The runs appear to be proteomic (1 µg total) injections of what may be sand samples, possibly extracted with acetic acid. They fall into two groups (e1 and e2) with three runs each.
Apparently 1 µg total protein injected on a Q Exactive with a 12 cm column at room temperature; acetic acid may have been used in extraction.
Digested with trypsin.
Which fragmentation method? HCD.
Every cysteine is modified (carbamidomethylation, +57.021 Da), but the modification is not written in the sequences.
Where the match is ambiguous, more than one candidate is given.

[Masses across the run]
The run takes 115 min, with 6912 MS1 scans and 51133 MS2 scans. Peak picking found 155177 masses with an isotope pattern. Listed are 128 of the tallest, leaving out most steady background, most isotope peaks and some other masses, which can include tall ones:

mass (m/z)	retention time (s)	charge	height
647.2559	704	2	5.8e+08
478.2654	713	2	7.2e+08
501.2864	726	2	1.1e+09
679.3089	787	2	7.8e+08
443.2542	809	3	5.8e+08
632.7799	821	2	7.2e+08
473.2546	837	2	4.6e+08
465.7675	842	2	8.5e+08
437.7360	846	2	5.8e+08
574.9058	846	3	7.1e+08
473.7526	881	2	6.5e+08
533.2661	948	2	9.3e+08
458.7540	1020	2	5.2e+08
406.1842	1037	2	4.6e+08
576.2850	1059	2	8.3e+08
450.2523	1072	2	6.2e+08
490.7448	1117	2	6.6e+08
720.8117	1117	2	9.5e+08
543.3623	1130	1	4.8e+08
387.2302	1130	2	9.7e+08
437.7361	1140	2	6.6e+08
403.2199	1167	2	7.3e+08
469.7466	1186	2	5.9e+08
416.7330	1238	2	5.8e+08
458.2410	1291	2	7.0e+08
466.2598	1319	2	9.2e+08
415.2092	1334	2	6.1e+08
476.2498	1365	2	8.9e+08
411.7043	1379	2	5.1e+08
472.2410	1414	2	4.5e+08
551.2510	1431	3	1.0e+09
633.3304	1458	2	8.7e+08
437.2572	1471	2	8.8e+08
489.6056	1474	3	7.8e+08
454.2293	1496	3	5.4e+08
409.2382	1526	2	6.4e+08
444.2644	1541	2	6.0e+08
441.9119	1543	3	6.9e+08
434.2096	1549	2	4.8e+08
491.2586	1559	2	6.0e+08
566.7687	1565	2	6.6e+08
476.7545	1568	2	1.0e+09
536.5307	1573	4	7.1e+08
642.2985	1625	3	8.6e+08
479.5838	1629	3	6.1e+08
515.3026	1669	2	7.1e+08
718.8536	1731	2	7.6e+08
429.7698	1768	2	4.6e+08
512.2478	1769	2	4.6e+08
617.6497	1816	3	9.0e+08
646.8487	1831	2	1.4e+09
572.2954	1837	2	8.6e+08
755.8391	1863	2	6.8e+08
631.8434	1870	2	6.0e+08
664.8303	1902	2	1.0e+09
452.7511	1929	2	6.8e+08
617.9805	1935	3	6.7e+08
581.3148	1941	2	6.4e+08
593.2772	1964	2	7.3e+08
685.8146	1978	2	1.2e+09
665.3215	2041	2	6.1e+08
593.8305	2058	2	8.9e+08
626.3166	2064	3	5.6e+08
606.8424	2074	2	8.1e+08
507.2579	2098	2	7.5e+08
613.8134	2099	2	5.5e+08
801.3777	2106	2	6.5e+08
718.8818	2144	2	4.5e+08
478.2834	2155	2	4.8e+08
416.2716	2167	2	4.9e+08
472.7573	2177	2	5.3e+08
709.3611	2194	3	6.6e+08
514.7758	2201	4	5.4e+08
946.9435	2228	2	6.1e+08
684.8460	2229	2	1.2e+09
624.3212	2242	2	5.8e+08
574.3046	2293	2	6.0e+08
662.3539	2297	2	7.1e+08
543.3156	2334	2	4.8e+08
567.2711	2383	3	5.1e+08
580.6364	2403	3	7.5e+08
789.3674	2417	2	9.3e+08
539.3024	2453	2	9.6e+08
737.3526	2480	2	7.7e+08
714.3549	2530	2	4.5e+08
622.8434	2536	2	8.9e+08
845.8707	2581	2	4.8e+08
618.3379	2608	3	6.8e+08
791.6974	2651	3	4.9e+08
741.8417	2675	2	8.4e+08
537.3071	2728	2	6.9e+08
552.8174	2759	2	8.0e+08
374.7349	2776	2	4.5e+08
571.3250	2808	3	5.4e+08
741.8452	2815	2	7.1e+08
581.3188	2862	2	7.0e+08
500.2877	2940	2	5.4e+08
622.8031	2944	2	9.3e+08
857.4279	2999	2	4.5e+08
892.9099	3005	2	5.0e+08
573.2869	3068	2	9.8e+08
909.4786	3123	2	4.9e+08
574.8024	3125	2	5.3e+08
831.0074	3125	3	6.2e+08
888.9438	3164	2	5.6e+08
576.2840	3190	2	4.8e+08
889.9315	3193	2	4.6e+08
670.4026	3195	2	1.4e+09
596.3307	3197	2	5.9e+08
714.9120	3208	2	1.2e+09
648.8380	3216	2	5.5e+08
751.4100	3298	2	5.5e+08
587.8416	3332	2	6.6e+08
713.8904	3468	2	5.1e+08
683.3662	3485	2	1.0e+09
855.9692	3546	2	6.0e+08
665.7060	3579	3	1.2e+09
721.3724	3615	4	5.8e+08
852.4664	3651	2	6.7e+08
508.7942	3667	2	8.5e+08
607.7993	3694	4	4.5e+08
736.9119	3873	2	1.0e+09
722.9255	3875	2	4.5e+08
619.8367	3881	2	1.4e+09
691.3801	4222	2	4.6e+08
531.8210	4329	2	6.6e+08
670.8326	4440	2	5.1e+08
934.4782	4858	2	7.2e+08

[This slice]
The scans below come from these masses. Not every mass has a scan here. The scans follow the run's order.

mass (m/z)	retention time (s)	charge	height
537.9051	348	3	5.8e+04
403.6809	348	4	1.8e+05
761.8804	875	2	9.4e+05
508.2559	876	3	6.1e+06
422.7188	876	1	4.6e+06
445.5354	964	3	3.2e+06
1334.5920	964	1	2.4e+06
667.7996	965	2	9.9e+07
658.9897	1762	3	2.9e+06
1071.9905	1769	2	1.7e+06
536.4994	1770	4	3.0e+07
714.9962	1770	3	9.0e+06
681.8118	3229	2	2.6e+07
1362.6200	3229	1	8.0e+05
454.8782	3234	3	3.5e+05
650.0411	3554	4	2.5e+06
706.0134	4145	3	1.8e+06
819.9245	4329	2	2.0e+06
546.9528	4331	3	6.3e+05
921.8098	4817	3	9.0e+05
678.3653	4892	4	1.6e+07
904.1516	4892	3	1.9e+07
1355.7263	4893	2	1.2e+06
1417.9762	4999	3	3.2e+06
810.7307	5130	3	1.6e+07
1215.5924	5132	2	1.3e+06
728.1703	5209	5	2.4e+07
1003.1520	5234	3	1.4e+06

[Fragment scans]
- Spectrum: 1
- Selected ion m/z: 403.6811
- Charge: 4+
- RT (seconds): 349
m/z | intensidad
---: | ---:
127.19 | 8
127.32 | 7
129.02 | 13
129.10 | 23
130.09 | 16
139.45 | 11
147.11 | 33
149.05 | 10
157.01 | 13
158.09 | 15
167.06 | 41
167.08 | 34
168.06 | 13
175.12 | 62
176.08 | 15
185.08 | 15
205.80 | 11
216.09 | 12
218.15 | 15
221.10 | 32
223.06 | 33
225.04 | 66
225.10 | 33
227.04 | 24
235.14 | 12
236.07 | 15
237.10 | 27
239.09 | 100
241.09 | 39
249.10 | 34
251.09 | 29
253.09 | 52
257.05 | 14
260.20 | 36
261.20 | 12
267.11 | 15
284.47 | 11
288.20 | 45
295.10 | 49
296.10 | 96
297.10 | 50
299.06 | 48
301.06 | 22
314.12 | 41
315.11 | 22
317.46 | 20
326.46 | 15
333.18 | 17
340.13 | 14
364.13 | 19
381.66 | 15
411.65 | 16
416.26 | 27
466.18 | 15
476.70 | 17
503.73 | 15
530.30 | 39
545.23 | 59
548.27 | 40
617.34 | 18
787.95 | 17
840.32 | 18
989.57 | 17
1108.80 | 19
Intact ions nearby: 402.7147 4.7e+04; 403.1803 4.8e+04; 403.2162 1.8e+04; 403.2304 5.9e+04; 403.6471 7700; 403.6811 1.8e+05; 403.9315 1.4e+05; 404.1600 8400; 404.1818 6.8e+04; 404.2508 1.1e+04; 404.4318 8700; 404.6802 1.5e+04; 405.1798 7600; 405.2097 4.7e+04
Assignments:
* 158.09 = y1-NH3
* 175.12 = y1
* 249.10 = b2-H2O
* 251.09 = b4-H2O++
* 267.11 = b2
* 288.20 = y2
* 364.13 = b3-H2O
* 416.26 = y3
* 530.30 = y4
Peptide: EHDHSHDHSNQLR
Reliability: confident, 99%

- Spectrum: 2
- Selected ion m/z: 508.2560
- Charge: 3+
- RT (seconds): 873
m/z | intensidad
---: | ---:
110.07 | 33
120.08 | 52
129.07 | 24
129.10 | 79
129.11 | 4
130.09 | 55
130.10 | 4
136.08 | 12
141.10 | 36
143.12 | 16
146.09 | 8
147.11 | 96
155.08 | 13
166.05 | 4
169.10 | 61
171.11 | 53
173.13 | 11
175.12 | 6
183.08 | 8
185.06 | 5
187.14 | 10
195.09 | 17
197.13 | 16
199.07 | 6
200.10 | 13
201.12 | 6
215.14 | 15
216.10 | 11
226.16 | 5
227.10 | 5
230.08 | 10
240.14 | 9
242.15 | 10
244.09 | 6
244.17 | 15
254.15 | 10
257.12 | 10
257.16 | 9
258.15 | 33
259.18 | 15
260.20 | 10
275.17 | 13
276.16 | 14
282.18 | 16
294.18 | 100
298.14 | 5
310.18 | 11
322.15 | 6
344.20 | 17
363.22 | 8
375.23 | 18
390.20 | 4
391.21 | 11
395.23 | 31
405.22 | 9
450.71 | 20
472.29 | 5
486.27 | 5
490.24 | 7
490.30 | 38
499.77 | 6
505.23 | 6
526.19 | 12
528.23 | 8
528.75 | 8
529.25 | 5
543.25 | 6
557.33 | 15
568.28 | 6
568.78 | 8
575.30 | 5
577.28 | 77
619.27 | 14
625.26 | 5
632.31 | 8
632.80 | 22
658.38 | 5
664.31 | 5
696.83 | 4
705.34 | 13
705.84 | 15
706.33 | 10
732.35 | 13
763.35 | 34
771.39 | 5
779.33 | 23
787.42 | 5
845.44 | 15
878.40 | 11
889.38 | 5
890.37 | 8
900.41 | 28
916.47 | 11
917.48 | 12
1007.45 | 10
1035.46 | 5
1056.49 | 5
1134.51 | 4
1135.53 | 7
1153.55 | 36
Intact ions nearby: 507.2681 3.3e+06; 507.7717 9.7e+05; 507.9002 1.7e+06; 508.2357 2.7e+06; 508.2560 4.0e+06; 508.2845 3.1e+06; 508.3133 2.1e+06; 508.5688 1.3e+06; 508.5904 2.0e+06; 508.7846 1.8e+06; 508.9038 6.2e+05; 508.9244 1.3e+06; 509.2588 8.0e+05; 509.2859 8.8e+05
Assignments:
* 110.07 = H immonium
* 129.10 = y1-H2O
* 130.09 = y1-NH3
* 143.12 = a2
* 147.11 = y1
* 171.11 = b2
* 242.15 = b3
* 254.15 = internal PGV
* 257.12 = internal GAQ
* 258.15 = y2-H2O
* 276.16 = y2
* 375.23 = y3
* 391.21 = internal PGVH
* 450.71 = y8++
* 528.75 = y10++
* 568.28 = y11-H2O++
* 568.78 = y11-H2O++ isotope
* 577.28 = y11++
* 632.31 = y12-H2O++
* 632.80 = y12-NH3++
* 705.34 = y14++
* 705.84 = y14++ isotope
* 706.33 = y6
* 763.35 = y7
* 900.41 = y8
* 1056.49 = y10
* 1153.55 = y11
Peptide: LGAQPGVHGSEDVEK
Reliability: confident, 99%

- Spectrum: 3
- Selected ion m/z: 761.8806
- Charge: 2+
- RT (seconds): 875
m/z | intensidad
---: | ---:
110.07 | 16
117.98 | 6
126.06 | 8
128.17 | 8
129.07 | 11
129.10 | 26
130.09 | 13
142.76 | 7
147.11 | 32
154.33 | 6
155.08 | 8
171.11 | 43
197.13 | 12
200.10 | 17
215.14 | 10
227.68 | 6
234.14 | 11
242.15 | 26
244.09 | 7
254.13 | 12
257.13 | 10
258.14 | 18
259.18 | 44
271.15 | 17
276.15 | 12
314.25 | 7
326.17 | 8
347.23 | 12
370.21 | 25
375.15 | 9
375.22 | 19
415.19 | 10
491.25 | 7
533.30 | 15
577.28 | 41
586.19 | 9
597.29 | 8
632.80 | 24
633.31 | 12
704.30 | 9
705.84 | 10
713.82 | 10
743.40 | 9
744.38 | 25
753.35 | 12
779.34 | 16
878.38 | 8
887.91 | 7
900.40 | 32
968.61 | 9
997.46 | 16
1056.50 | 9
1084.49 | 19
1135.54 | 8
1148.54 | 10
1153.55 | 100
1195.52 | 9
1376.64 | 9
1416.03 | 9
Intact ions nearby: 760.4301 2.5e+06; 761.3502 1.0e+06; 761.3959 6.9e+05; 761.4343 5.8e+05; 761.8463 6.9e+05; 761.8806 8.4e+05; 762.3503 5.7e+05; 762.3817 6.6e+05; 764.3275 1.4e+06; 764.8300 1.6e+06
Same neutral mass as scan 2, at another charge and at about the same time. Recurring here: scan 2's b3, y1, y2, y3, y8, y10, y11 and y11++.
Assignments:
* 110.07 = H immonium
* 129.07 = internal GA
* 129.10 = y1-H2O
* 130.09 = y1-NH3
* 147.11 = y1
* 155.08 = internal PG
* 171.11 = b2
* 200.10 = internal AQ
* 242.15 = b3
* 257.13 = internal GAQ
* 258.14 = y2-H2O
* 276.15 = y2
* 370.21 = b4
* 375.22 = y3
* 577.28 = y11++
* 632.80 = y12-NH3++
* 900.40 = y8
* 1056.50 = y10
* 1135.54 = y11-H2O
* 1148.54 = b12
* 1153.55 = y11
* 1376.64 = b14
Peptide: LGAQPGVHGSEDVEK
Reliability: confident, 99%

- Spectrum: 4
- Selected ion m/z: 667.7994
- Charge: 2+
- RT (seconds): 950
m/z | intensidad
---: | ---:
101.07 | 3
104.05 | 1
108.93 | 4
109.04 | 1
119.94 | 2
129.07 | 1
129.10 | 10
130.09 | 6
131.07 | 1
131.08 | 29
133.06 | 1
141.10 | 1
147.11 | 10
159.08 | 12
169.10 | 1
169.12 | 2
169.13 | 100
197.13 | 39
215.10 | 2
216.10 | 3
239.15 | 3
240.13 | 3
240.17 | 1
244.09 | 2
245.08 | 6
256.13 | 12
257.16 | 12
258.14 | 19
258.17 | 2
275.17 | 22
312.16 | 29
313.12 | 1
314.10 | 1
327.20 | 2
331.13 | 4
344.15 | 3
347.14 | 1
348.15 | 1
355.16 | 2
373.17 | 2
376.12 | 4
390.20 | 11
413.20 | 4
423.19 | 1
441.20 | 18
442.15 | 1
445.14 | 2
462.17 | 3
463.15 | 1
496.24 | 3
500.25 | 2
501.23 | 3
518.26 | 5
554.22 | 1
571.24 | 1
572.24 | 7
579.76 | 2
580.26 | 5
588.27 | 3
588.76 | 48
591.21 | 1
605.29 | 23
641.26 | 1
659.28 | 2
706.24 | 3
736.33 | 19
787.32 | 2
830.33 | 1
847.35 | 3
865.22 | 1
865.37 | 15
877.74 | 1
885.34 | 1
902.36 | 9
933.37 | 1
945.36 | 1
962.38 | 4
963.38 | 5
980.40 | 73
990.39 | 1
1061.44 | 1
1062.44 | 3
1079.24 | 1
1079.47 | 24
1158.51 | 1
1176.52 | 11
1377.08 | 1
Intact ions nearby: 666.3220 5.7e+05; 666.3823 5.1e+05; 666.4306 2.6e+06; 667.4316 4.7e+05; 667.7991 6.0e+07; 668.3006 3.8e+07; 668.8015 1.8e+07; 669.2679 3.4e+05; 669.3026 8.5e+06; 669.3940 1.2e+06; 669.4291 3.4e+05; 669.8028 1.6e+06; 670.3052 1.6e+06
Assignments:
* 101.07 = Q immonium
* 104.05 = M immonium
* 129.10 = y1-H2O
* 130.09 = y1-NH3
* 131.08 = a2
* 141.10 = internal AP-CO
* 147.11 = y1
* 159.08 = b2
* 169.10 = internal AP
* 169.13 = internal PV-CO
* 197.13 = internal PV
* 215.10 = internal VD
* 216.10 = internal SQ
* 244.09 = internal QD
* 245.08 = internal DE
* 256.13 = b3
* 257.16 = y2-H2O
* 258.14 = y2-NH3
* 275.17 = y2
* 312.16 = internal PVD
* 331.13 = internal SQD
* 344.15 = internal VDE
* 347.14 = internal MSQ
* 373.17 = y3-NH3
* 376.12 = internal DEM
* 390.20 = y3
* 441.20 = internal PVDE
* 462.17 = internal MSQD
* 463.15 = internal DEMS
* 500.25 = y4-H2O
* 501.23 = y4-NH3
* 518.26 = y4
* 572.24 = internal PVDEM
* 579.76 = y10-H2O++
* 580.26 = y10-NH3++
* 588.27 = y5-NH3
* 588.76 = y10++
* 605.29 = y5
* 736.33 = y6
* 847.35 = y7-H2O
* 865.37 = y7
* 962.38 = y8-H2O
* 980.40 = y8
* 1062.44 = y9-NH3
* 1079.47 = y9
* 1158.51 = y10-H2O
* 1176.52 = y10
Peptide: SAPVDEMSQDQK
Reliability: confident, 99%

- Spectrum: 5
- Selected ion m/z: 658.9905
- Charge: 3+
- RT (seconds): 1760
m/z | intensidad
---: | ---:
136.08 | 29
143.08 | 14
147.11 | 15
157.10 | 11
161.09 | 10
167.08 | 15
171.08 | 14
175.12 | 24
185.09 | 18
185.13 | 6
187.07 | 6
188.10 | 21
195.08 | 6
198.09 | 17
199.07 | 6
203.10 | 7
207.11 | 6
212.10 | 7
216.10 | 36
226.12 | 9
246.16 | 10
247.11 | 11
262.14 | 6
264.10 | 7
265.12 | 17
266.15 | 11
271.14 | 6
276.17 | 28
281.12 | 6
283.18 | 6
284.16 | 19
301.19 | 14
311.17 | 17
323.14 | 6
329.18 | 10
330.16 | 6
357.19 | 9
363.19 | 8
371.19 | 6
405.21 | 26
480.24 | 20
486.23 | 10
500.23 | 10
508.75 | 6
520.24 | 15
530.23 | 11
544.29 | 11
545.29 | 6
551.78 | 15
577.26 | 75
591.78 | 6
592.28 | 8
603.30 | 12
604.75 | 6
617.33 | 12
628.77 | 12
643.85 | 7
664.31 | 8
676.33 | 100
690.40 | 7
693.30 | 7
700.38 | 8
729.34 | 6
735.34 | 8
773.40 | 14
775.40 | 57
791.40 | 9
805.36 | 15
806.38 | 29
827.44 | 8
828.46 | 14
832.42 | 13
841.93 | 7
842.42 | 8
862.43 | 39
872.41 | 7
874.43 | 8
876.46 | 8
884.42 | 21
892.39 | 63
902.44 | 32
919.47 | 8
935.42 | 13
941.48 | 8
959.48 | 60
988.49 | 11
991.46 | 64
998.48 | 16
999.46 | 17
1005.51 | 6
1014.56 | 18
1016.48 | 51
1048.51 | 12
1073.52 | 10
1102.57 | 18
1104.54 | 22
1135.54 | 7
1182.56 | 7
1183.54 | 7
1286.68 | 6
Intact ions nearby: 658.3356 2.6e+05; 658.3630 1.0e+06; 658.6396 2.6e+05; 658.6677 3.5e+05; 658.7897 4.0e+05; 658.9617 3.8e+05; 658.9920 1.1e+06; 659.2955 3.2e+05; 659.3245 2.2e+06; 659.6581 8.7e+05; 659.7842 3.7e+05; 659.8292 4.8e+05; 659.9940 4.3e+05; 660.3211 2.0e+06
Assignments:
* 136.08 = Y immonium
* 157.10 = internal VG
* 167.08 = internal PS-H2O
* 175.12 = y1
* 185.09 = internal PS
* 212.10 = internal NP
* 226.12 = internal PQ
* 265.12 = a2
* 266.15 = internal PSV-H2O
* 276.17 = y2
* 284.16 = internal PSV
* 330.16 = b5-H2O++
* 371.19 = internal VVGD
* 405.21 = y3
* 480.24 = y9++
* 500.23 = b8-NH3++
* 508.75 = b8++
* 520.24 = y4
* 544.29 = b4-H2O
* 577.26 = y5
* 591.78 = b10-H2O++
* 592.28 = b10-NH3++
* 676.33 = y6
* 775.40 = y7
* 841.93 = y15++
* 842.42 = y15++ isotope
* 862.43 = y8
* 884.42 = b7-H2O
* 902.44 = b7
* 959.48 = y9
* 988.49 = a8
* 998.48 = b8-H2O
* 999.46 = b8-NH3
* 1016.48 = b8
* 1073.52 = y10
* 1182.56 = b10-H2O
* 1183.54 = b10-NH3
Peptide: EYLRDPQNPSVVGDETR
Reliability: confident, 99%

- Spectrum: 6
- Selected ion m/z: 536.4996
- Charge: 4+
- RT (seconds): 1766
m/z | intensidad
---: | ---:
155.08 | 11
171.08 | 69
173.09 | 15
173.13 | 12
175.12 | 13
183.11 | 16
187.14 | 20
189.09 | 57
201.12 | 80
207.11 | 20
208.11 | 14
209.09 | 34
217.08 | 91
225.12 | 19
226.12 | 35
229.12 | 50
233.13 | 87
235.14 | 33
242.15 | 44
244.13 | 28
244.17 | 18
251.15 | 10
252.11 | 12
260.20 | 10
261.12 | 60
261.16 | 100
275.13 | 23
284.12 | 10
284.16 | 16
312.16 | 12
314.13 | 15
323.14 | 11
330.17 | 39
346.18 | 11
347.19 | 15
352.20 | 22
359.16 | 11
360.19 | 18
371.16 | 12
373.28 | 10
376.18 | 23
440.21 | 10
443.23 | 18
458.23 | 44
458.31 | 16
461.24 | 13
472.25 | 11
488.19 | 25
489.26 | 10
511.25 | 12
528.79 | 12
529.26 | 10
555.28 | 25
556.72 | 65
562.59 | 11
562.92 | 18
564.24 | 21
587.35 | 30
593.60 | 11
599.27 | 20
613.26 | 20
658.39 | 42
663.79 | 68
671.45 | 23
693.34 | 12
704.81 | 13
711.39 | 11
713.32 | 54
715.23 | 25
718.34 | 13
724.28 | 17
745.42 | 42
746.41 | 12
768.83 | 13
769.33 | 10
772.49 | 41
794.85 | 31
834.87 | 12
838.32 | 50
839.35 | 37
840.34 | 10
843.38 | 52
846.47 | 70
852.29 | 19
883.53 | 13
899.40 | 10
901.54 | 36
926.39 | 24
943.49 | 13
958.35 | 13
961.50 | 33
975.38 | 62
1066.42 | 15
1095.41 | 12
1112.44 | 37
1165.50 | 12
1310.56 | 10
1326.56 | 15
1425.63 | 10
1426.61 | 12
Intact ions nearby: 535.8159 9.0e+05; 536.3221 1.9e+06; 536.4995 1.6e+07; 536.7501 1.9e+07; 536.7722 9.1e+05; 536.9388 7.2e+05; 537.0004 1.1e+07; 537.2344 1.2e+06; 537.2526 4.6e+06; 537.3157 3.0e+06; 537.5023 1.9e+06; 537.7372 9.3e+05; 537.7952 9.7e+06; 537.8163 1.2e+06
Assignments:
* 189.09 = a2
* 217.08 = b2
* 244.13 = y2-NH3
* 261.16 = y2
* 312.16 = b3-H2O
* 330.17 = b3
* 352.20 = internal TIH
* 359.16 = y3-NH3
* 360.19 = internal PYV
* 376.18 = y3
* 440.21 = b4-H2O
* 458.23 = b4
* 488.19 = y8++
* 489.26 = internal TIHH
* 555.28 = b5
* 556.72 = y9++
* 562.59 = y14+++
* 562.92 = y14+++ isotope
* 564.24 = y5
* 613.26 = y10++
* 663.79 = y11++
* 704.81 = y12-NH3++
* 711.39 = internal PYVTIH
* 713.32 = y12++
* 718.34 = b6
* 724.28 = y6
* 794.85 = y13++
* 834.87 = y14-NH3++
* 838.32 = y7
* 843.38 = y14++
* 958.35 = y8-NH3
* 975.38 = y8
* 1095.41 = y9-NH3
* 1112.44 = y9
* 1326.56 = y11
* 1425.63 = y12
Peptide: TDIQPYVTIHHNCGMDNK
Reliability: confident, 99%

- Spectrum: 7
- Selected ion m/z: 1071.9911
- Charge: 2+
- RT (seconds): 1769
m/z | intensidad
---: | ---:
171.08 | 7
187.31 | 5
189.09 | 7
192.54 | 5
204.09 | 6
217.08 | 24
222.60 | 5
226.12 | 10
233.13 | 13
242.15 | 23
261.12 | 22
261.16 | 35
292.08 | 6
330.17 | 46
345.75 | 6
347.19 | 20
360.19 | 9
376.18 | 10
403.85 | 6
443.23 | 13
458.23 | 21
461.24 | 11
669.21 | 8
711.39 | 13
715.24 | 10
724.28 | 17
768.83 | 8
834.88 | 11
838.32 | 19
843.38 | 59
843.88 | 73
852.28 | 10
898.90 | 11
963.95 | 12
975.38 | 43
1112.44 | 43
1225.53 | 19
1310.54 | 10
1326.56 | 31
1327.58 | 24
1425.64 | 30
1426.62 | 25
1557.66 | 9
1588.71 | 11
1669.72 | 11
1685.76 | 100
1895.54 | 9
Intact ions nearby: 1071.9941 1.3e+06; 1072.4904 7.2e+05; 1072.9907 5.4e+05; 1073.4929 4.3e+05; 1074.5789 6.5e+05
The same neutral mass as scan 6, in a different charge state and at about the same time. Recurring here: that scan's y2, y3, y6, y7, y8, y9, y12 and y14++.
Assignments:
* 189.09 = a2
* 217.08 = b2
* 226.12 = internal QP
* 233.13 = internal PY-CO
* 242.15 = internal IQ
* 261.12 = internal PY
* 261.16 = y2
* 330.17 = b3
* 360.19 = internal PYV
* 376.18 = y3
* 458.23 = b4
* 461.24 = internal PYVT
* 711.39 = internal PYVTIH
* 724.28 = y6
* 834.88 = y14-NH3++
* 838.32 = y7
* 843.38 = y14++
* 843.88 = y14++ isotope
* 898.90 = y15-NH3++
* 963.95 = y16++
* 975.38 = y8
* 1112.44 = y9
* 1225.53 = y10
* 1425.64 = y12
* 1588.71 = y13
* 1685.76 = y14
Peptide: TDIQPYVTIHHNCGMDNK
Reliability: confident, 99%

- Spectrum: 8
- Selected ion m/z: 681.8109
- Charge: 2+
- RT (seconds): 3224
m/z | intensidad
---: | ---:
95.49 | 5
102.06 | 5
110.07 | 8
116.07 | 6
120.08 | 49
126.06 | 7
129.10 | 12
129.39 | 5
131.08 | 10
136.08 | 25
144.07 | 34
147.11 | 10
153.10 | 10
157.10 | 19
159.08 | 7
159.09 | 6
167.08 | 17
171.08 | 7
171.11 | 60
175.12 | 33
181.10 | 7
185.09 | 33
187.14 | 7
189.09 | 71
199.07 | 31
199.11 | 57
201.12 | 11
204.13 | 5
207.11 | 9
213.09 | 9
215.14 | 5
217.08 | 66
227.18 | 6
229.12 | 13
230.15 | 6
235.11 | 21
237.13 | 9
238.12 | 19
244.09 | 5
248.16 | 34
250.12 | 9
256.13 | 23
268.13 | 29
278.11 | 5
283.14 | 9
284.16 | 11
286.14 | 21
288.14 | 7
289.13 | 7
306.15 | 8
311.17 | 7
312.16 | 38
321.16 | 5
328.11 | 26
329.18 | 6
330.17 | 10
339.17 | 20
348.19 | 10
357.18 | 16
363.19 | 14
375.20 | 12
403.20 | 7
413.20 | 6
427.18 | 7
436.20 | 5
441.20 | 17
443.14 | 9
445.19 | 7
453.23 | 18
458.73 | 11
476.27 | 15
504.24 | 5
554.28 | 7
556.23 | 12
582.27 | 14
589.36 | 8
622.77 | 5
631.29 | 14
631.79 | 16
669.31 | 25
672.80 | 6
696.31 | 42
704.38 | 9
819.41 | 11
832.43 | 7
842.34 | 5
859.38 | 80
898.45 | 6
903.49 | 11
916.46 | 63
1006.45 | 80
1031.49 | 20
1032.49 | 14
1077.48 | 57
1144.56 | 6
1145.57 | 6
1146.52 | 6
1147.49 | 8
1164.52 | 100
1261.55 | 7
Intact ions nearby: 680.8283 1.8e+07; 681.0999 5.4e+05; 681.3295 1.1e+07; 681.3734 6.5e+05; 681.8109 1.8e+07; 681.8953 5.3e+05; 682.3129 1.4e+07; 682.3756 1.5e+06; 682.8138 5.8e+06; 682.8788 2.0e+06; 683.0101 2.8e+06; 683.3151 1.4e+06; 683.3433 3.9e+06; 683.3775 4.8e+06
Assignments:
* 102.06 = E immonium
* 120.08 = F immonium
* 131.08 = internal SA-CO
* 136.08 = Y immonium
* 157.10 = internal PS-CO
* 159.08 = internal SA
* 167.08 = internal PS-H2O
* 171.11 = a2
* 175.12 = y1
* 181.10 = b2-H2O
* 185.09 = internal PS
* 199.11 = b2
* 238.12 = internal PSA-H2O
* 244.09 = internal NE
* 250.12 = internal YN-CO
* 256.13 = internal PSA
* 268.13 = b3-H2O
* 278.11 = internal YN
* 286.14 = b3
* 289.13 = y2-NH3
* 329.18 = a4
* 339.17 = b4-H2O
* 357.18 = b4
* 403.20 = internal PSAF
* 436.20 = y3-NH3
* 453.23 = y3
* 504.24 = b5
* 582.27 = y4
* 622.77 = y10-NH3++
* 631.29 = y10++
* 631.79 = y10++ isotope
* 672.80 = precursor-H2O++
* 696.31 = y5
* 842.34 = y6-NH3
* 859.38 = y6
* 1006.45 = y7
* 1077.48 = y8
* 1147.49 = y9-NH3
* 1164.52 = y9
Peptide: TPSAFYNEFMR
Reliability: confident, 99%
Likely co-fragmented peptide: DTLDPDDLLDTK/2 at m/z 680.83, with y1 147.11, b2 217.08, y2 248.16, b3 330.17, y3 363.19, b4 445.19, y5 589.36, y6 704.38, y7 819.41, y8 916.46, y9 1031.49

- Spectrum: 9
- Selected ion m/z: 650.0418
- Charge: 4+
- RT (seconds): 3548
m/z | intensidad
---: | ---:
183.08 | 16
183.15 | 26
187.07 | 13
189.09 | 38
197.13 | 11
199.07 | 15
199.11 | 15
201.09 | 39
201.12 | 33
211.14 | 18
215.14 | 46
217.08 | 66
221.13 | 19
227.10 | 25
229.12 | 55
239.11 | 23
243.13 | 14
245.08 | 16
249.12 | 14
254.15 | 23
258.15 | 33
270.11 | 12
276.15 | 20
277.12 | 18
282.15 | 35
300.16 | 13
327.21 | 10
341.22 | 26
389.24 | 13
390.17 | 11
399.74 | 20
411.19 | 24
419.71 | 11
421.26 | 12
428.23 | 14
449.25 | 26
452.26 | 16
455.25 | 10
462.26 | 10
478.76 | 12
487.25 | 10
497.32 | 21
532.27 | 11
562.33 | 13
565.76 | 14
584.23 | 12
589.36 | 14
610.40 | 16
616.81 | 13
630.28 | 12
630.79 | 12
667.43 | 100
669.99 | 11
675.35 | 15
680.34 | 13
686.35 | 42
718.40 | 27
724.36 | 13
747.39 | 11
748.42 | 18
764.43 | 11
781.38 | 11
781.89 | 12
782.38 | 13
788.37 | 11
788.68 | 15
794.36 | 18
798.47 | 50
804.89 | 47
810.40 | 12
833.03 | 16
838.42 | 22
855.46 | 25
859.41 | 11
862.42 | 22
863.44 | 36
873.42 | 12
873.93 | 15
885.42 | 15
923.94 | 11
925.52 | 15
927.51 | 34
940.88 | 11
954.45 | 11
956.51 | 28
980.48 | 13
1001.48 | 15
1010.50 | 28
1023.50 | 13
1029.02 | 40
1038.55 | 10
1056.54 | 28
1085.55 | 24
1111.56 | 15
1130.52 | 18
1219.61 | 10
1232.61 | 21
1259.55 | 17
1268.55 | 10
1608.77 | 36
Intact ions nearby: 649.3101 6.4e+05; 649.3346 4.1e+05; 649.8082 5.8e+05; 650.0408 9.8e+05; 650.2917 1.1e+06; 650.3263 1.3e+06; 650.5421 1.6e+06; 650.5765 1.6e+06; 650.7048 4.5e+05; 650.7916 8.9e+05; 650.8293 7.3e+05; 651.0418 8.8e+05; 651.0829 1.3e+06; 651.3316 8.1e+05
Assignments:
* 189.09 = a2
* 199.07 = b2-H2O
* 217.08 = b2
* 258.15 = y2-H2O
* 276.15 = y2
* 389.24 = y3
* 428.23 = y7++
* 478.76 = y8++
* 589.36 = y5
* 616.81 = y10++
* 669.99 = y17+++
* 718.40 = y6
* 794.36 = y20+++
* 855.46 = y7
* 885.42 = y15++
* 956.51 = y8
* 1085.55 = y9
* 1232.61 = y10
Peptide: TDEEDTHAMSTFFETHESLLEK
Reliability: confident, 99%
Likely co-fragmented peptide: EAVELPLTHPEYYEEMGIRPPK/4 at m/z 650.33, with b2 201.09, b3 300.16, y3 341.22, y4 497.32, y5 610.40, y6 667.43, y7 798.47, y8 927.51, y10 1219.61, y13 1608.77

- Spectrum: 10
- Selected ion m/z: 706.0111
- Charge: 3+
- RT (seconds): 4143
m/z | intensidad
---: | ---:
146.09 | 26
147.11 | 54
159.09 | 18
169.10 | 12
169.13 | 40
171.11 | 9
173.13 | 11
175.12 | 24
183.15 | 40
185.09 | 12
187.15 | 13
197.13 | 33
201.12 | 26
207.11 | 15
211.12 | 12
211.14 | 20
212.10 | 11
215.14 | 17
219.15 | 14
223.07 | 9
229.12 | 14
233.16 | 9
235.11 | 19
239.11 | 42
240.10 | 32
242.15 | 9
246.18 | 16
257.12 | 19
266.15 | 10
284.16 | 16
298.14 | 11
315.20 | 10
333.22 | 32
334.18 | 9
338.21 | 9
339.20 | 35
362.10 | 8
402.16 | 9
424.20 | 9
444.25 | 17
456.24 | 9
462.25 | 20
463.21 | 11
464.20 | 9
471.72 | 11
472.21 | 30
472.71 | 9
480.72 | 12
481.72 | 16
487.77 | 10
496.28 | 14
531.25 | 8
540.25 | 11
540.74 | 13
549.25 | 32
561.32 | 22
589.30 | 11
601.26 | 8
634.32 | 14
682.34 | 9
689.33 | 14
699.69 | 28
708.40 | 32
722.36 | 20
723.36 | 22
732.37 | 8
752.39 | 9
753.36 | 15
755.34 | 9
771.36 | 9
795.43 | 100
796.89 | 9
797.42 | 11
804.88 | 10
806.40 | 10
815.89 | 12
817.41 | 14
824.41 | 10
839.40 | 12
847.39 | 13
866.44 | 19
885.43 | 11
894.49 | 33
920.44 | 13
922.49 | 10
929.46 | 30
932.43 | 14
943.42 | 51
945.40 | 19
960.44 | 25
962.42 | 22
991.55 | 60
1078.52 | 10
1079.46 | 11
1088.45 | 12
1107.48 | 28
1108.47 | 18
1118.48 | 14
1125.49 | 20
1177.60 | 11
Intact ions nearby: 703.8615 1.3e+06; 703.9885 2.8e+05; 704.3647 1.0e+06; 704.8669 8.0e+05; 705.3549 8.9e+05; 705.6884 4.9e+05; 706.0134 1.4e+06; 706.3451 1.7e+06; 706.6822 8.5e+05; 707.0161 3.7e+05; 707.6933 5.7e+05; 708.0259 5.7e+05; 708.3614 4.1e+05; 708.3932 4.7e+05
Assignments: no assignments
Peptide: none found

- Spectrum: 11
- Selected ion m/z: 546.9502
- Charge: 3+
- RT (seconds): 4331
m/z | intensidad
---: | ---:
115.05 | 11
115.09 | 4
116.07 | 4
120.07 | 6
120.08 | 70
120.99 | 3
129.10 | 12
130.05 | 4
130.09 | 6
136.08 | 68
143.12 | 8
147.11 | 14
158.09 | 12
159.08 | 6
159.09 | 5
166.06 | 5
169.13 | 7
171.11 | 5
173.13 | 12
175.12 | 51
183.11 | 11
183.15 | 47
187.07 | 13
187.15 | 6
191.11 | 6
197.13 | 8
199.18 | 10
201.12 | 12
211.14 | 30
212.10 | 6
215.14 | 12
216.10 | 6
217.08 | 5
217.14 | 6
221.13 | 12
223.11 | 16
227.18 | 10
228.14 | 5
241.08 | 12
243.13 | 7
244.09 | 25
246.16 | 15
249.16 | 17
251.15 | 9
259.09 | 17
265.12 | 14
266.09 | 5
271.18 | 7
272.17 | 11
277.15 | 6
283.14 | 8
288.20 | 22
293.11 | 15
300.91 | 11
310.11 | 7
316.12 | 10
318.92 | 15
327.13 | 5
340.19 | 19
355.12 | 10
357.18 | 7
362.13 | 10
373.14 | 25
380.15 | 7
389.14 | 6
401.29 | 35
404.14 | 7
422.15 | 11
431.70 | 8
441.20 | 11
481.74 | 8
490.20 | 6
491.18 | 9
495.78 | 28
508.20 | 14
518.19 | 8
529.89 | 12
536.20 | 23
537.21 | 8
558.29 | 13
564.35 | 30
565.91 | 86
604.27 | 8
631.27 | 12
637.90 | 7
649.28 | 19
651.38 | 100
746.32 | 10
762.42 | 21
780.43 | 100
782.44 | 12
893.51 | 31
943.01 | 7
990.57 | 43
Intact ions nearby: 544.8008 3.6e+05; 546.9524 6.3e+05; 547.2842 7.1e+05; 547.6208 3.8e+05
Assignments:
* 115.05 = b2
* 136.08 = Y immonium
* 158.09 = y1-NH3
* 159.08 = internal GE-CO
* 175.12 = y1
* 183.15 = internal IP-CO
* 187.07 = internal GE
* 199.18 = internal LL-CO
* 211.14 = internal IP
* 215.14 = internal LE-CO
* 216.10 = a3
* 217.08 = internal ES
* 227.18 = internal LL
* 241.08 = internal EE-H2O
* 243.13 = internal LE
* 244.09 = b3
* 249.16 = internal YI-CO
* 259.09 = internal EE
* 265.12 = internal EY-CO
* 271.18 = y2-NH3
* 277.15 = internal YI
* 288.20 = y2
* 293.11 = internal EY
* 316.12 = internal GEE
* 340.19 = internal PLE
* 355.12 = b4-H2O
* 373.14 = b4
* 401.29 = y3
* 404.14 = internal EEY-H2O
* 422.15 = internal EEY
* 495.78 = y8++
* 508.20 = a5
* 518.19 = b5-H2O
* 536.20 = b5
* 564.35 = y4
* 631.27 = b6-H2O
* 649.28 = b6
* 651.38 = y5
* 746.32 = b7
* 762.42 = y6-H2O
* 780.43 = y6
* 893.51 = y7
* 990.57 = y8
Peptide: GGEEYIPLESYLLR
Reliability: confident, 99%

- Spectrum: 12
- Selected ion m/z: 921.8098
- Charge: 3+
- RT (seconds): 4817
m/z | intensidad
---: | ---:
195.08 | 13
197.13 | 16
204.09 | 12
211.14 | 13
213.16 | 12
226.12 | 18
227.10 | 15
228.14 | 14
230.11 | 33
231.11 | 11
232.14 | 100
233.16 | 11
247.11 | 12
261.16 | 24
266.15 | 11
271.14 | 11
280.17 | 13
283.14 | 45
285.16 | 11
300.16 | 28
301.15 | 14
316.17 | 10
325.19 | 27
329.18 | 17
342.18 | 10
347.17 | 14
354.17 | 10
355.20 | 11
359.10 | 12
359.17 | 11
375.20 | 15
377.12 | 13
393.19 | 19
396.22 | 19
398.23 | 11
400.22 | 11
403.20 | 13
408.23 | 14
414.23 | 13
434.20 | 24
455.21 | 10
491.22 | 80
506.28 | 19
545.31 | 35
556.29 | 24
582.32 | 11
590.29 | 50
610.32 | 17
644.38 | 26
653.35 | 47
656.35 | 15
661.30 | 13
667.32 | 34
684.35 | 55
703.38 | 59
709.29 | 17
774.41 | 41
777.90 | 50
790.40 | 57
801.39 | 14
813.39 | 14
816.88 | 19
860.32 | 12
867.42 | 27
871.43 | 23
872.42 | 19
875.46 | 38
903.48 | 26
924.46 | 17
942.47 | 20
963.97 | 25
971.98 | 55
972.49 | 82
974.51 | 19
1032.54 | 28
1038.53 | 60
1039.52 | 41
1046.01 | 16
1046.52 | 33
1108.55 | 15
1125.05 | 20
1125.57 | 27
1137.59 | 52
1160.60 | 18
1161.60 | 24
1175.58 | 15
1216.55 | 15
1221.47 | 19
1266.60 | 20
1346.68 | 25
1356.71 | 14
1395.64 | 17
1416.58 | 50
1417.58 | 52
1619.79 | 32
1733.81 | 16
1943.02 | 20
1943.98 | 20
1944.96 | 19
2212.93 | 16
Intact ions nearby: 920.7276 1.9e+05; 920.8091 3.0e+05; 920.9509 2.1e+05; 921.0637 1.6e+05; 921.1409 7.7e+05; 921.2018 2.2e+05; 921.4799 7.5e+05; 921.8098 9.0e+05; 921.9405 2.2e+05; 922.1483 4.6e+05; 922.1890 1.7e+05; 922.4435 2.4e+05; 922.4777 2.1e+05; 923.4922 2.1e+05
Assignments:
* 283.14 = internal ATQ-H2O
* 301.15 = internal ATQ
* 316.17 = internal AFP
* 329.18 = internal TQV
* 393.19 = y3
* 396.22 = b4-H2O
* 400.22 = internal ATQV
* 403.20 = internal SAFP
* 414.23 = b4
* 506.28 = y4
* 582.32 = b6-H2O
* 653.35 = y5
* 790.40 = y6
* 801.39 = y14-NH3++
* 867.42 = y15++
* 903.48 = y7
* 963.97 = y17-NH3++
* 972.49 = y17++
* 1046.01 = y18++
* 1046.52 = b20-NH3++
* 1125.05 = y20++
* 1160.60 = y9
* 1161.60 = y9 isotope
* 1346.68 = y10
* 1733.81 = y15
* 1943.98 = y17
Peptide: IATQVSAFPLN[Deamidated]GGSAWEQLHFLMSR selected as M+2
Reliability: fairly confident, 90%

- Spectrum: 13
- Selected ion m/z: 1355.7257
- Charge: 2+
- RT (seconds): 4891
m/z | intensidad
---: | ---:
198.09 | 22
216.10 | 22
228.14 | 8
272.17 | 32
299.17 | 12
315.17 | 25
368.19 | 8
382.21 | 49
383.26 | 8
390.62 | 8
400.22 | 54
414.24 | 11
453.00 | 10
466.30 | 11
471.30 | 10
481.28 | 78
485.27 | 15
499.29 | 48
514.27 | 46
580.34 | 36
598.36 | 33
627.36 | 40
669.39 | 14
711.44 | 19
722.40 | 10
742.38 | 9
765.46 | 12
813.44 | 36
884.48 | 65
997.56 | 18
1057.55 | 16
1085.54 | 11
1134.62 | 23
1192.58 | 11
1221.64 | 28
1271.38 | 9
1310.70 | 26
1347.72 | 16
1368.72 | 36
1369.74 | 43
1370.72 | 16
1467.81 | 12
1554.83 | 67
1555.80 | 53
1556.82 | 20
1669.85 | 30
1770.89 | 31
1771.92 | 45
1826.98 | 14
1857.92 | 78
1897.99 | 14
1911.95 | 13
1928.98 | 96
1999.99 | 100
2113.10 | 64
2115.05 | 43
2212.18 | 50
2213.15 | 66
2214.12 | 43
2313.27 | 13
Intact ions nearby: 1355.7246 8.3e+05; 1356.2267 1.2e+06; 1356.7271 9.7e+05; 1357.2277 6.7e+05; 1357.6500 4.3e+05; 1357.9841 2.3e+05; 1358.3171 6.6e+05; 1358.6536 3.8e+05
Assignments:
* 198.09 = internal NT-H2O
* 216.10 = internal NT
* 228.14 = internal IN
* 272.17 = y2
* 299.17 = b3
* 315.17 = internal NTV
* 382.21 = b4-H2O
* 400.22 = b4
* 414.24 = internal NTVV
* 471.30 = a5
* 481.28 = b5-H2O
* 499.29 = b5
* 514.27 = y4
* 580.34 = b6-H2O
* 598.36 = b6
* 627.36 = y5
* 711.44 = b7
* 765.46 = b8-NH3
* 813.44 = y6
* 884.48 = y7
* 997.56 = y8
* 1134.62 = y9
* 1221.64 = y10
* 1368.72 = y11
* 1467.81 = y12
* 1554.83 = y13
* 1669.85 = y14
* 1770.89 = y15
* 1826.98 = b18
* 1857.92 = y16
* 1897.99 = b19
* 1911.95 = y17-NH3
* 1928.98 = y17
* 1999.99 = y18
* 2113.10 = y19
* 2212.18 = y20
Peptide: AINTVVLAASTDSVFSHLAWINQPR
Reliability: confident, 99%

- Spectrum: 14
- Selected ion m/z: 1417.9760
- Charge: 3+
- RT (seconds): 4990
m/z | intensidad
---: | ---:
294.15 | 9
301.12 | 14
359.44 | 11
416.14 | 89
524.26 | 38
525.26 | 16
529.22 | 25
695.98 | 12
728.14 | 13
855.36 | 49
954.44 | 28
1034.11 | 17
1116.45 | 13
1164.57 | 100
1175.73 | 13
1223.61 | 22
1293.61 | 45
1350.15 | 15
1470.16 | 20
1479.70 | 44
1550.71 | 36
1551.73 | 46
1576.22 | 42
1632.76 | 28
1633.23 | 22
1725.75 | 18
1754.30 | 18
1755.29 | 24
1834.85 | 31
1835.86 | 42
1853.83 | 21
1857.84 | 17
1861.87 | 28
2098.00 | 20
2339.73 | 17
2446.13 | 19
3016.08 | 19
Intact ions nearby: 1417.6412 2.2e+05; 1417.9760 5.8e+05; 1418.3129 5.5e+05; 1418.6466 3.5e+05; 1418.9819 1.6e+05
Assignments:
* 301.12 = b3
* 416.14 = b4
* 524.26 = y3
* 525.26 = y8-H2O++
* 529.22 = b5
* 855.36 = y6
* 954.44 = y7
* 1164.57 = y9
* 1293.61 = y10
* 1479.70 = y11
* 1550.71 = y12
* 1576.22 = y26++
* 1632.76 = y27++
* 1725.75 = y29++
* 1754.30 = y30++
* 1835.86 = y15
* 1861.87 = y32++
* 2098.00 = y17
* 2446.13 = y20
Peptide: DANDITNGGEITLCDTDPNHYVGN[Deamidated]IAWEPLVSEDYWR selected as M+1
Reliability: fairly confident, 90%

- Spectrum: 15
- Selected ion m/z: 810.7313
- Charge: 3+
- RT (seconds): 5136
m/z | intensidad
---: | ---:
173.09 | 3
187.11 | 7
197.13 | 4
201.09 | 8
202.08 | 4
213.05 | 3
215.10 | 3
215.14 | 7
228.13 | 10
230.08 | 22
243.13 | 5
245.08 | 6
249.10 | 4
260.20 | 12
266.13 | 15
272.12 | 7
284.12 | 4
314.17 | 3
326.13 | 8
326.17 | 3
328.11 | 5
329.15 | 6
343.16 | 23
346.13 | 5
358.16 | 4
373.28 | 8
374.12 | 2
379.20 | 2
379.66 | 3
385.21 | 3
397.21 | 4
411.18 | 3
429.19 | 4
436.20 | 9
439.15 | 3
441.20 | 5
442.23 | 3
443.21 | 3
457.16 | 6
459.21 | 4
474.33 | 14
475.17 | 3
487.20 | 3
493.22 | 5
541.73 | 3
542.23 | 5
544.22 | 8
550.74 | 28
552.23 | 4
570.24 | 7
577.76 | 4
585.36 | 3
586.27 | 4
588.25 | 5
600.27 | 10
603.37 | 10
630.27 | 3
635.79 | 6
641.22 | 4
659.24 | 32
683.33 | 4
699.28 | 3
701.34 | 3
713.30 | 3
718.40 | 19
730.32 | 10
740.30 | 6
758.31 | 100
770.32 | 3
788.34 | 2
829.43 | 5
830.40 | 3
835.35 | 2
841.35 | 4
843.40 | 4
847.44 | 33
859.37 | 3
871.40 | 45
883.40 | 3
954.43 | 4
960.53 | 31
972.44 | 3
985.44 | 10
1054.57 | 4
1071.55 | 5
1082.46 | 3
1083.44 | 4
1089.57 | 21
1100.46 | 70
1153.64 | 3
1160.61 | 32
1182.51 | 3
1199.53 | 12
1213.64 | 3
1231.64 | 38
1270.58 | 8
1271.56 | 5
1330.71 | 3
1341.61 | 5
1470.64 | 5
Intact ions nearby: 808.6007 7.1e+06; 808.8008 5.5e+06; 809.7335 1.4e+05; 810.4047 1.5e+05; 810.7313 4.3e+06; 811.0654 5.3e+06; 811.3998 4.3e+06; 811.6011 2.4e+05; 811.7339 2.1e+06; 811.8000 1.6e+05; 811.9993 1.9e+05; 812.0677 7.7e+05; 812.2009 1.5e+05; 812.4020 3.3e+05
Assignments:
* 173.09 = internal AE-CO
* 187.11 = internal DV-CO
* 197.13 = internal TL-H2O
* 201.09 = internal AE
* 202.08 = internal ND-CO
* 215.10 = internal DV
* 215.14 = internal TL
* 228.13 = internal LN
* 230.08 = internal ND
* 243.13 = internal EL
* 245.08 = internal ED
* 249.10 = b2-NH3
* 260.20 = y2
* 266.13 = b2
* 272.12 = internal AAE
* 314.17 = internal AEL
* 328.11 = internal DET-H2O
* 329.15 = internal NDV
* 343.16 = internal LND
* 346.13 = internal DET
* 358.16 = internal LED
* 373.28 = y3
* 374.12 = internal EDE
* 379.66 = b6++
* 385.21 = internal AAEL
* 411.18 = b3-H2O
* 429.19 = b3
* 436.20 = b7++
* 442.23 = internal DVLN
* 443.21 = internal DDVL
* 459.21 = internal DETL
* 474.33 = y4
* 475.17 = internal EDET
* 487.20 = internal ELED
* 493.22 = b8++
* 541.73 = b9-H2O++
* 544.22 = b4
* 550.74 = b9++
* 585.36 = y5-H2O
* 600.27 = b10++
* 603.37 = y5
* 635.79 = b11++
* 659.24 = b5
* 718.40 = y6
* 730.32 = a6
* 740.30 = b6-H2O
* 758.31 = b6
* 829.43 = y7-H2O
* 843.40 = a7
* 847.44 = y7
* 871.40 = b7
* 960.53 = y8
* 985.44 = b8
* 1082.46 = b9-H2O
* 1083.44 = b9-NH3
* 1089.57 = y9
* 1100.46 = b9
* 1160.61 = y10
* 1182.51 = b10-NH3
* 1199.53 = b10
* 1213.64 = y11-H2O
* 1231.64 = y11
* 1270.58 = b11
* 1330.71 = y12
* 1341.61 = b12
* 1470.64 = b13
Peptide: HQYDDVLNDVAAELEDETLLK
Reliability: confident, 99%

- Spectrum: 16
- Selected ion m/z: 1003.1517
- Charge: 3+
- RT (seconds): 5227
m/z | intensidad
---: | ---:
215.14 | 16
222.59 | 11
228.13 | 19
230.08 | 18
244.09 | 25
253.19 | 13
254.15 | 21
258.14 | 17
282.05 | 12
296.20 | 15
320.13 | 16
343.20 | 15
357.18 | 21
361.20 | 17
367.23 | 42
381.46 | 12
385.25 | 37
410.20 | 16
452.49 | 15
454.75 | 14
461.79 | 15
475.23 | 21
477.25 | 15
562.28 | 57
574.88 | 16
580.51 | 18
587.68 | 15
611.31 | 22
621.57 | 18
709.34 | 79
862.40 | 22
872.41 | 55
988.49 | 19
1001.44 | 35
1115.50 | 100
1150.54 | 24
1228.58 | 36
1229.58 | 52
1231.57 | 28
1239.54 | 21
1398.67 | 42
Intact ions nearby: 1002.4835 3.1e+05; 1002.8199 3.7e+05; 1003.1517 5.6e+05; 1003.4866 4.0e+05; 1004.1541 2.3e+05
Assignments: no assignments
Peptide: no confident match

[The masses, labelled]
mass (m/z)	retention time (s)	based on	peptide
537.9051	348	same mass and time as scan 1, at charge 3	EHDHSHDHSNQLR
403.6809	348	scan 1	EHDHSHDHSNQLR
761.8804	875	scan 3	LGAQPGVHGSEDVEK
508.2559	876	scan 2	LGAQPGVHGSEDVEK
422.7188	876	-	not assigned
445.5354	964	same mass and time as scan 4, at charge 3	SAPVDEMSQDQK
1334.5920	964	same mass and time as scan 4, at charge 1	SAPVDEMSQDQK
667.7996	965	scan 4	SAPVDEMSQDQK
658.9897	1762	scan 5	EYLRDPQNPSVVGDETR
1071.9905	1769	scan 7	TDIQPYVTIHHNCGMDNK
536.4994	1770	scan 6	TDIQPYVTIHHNCGMDNK
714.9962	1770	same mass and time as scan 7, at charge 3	TDIQPYVTIHHNCGMDNK
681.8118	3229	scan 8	TPSAFYNEFMR
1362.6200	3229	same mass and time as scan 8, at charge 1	TPSAFYNEFMR
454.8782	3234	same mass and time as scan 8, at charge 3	TPSAFYNEFMR
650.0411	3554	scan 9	TDEEDTHAMSTFFETHESLLEK
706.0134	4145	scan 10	not assigned
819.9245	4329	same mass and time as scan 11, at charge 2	GGEEYIPLESYLLR
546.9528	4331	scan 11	GGEEYIPLESYLLR
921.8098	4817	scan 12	IATQVSAFPLN[Deamidated]GGSAWEQLHFLMSR selected as M+2
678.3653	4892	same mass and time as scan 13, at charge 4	AINTVVLAASTDSVFSHLAWINQPR
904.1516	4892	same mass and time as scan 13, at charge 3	AINTVVLAASTDSVFSHLAWINQPR
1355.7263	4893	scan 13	AINTVVLAASTDSVFSHLAWINQPR
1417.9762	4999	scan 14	DANDITNGGEITLCDTDPNHYVGN[Deamidated]IAWEPLVSEDYWR selected as M+1
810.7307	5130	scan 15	HQYDDVLNDVAAELEDETLLK
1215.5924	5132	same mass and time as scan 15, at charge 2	HQYDDVLNDVAAELEDETLLK
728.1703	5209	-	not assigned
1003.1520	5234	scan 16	not assigned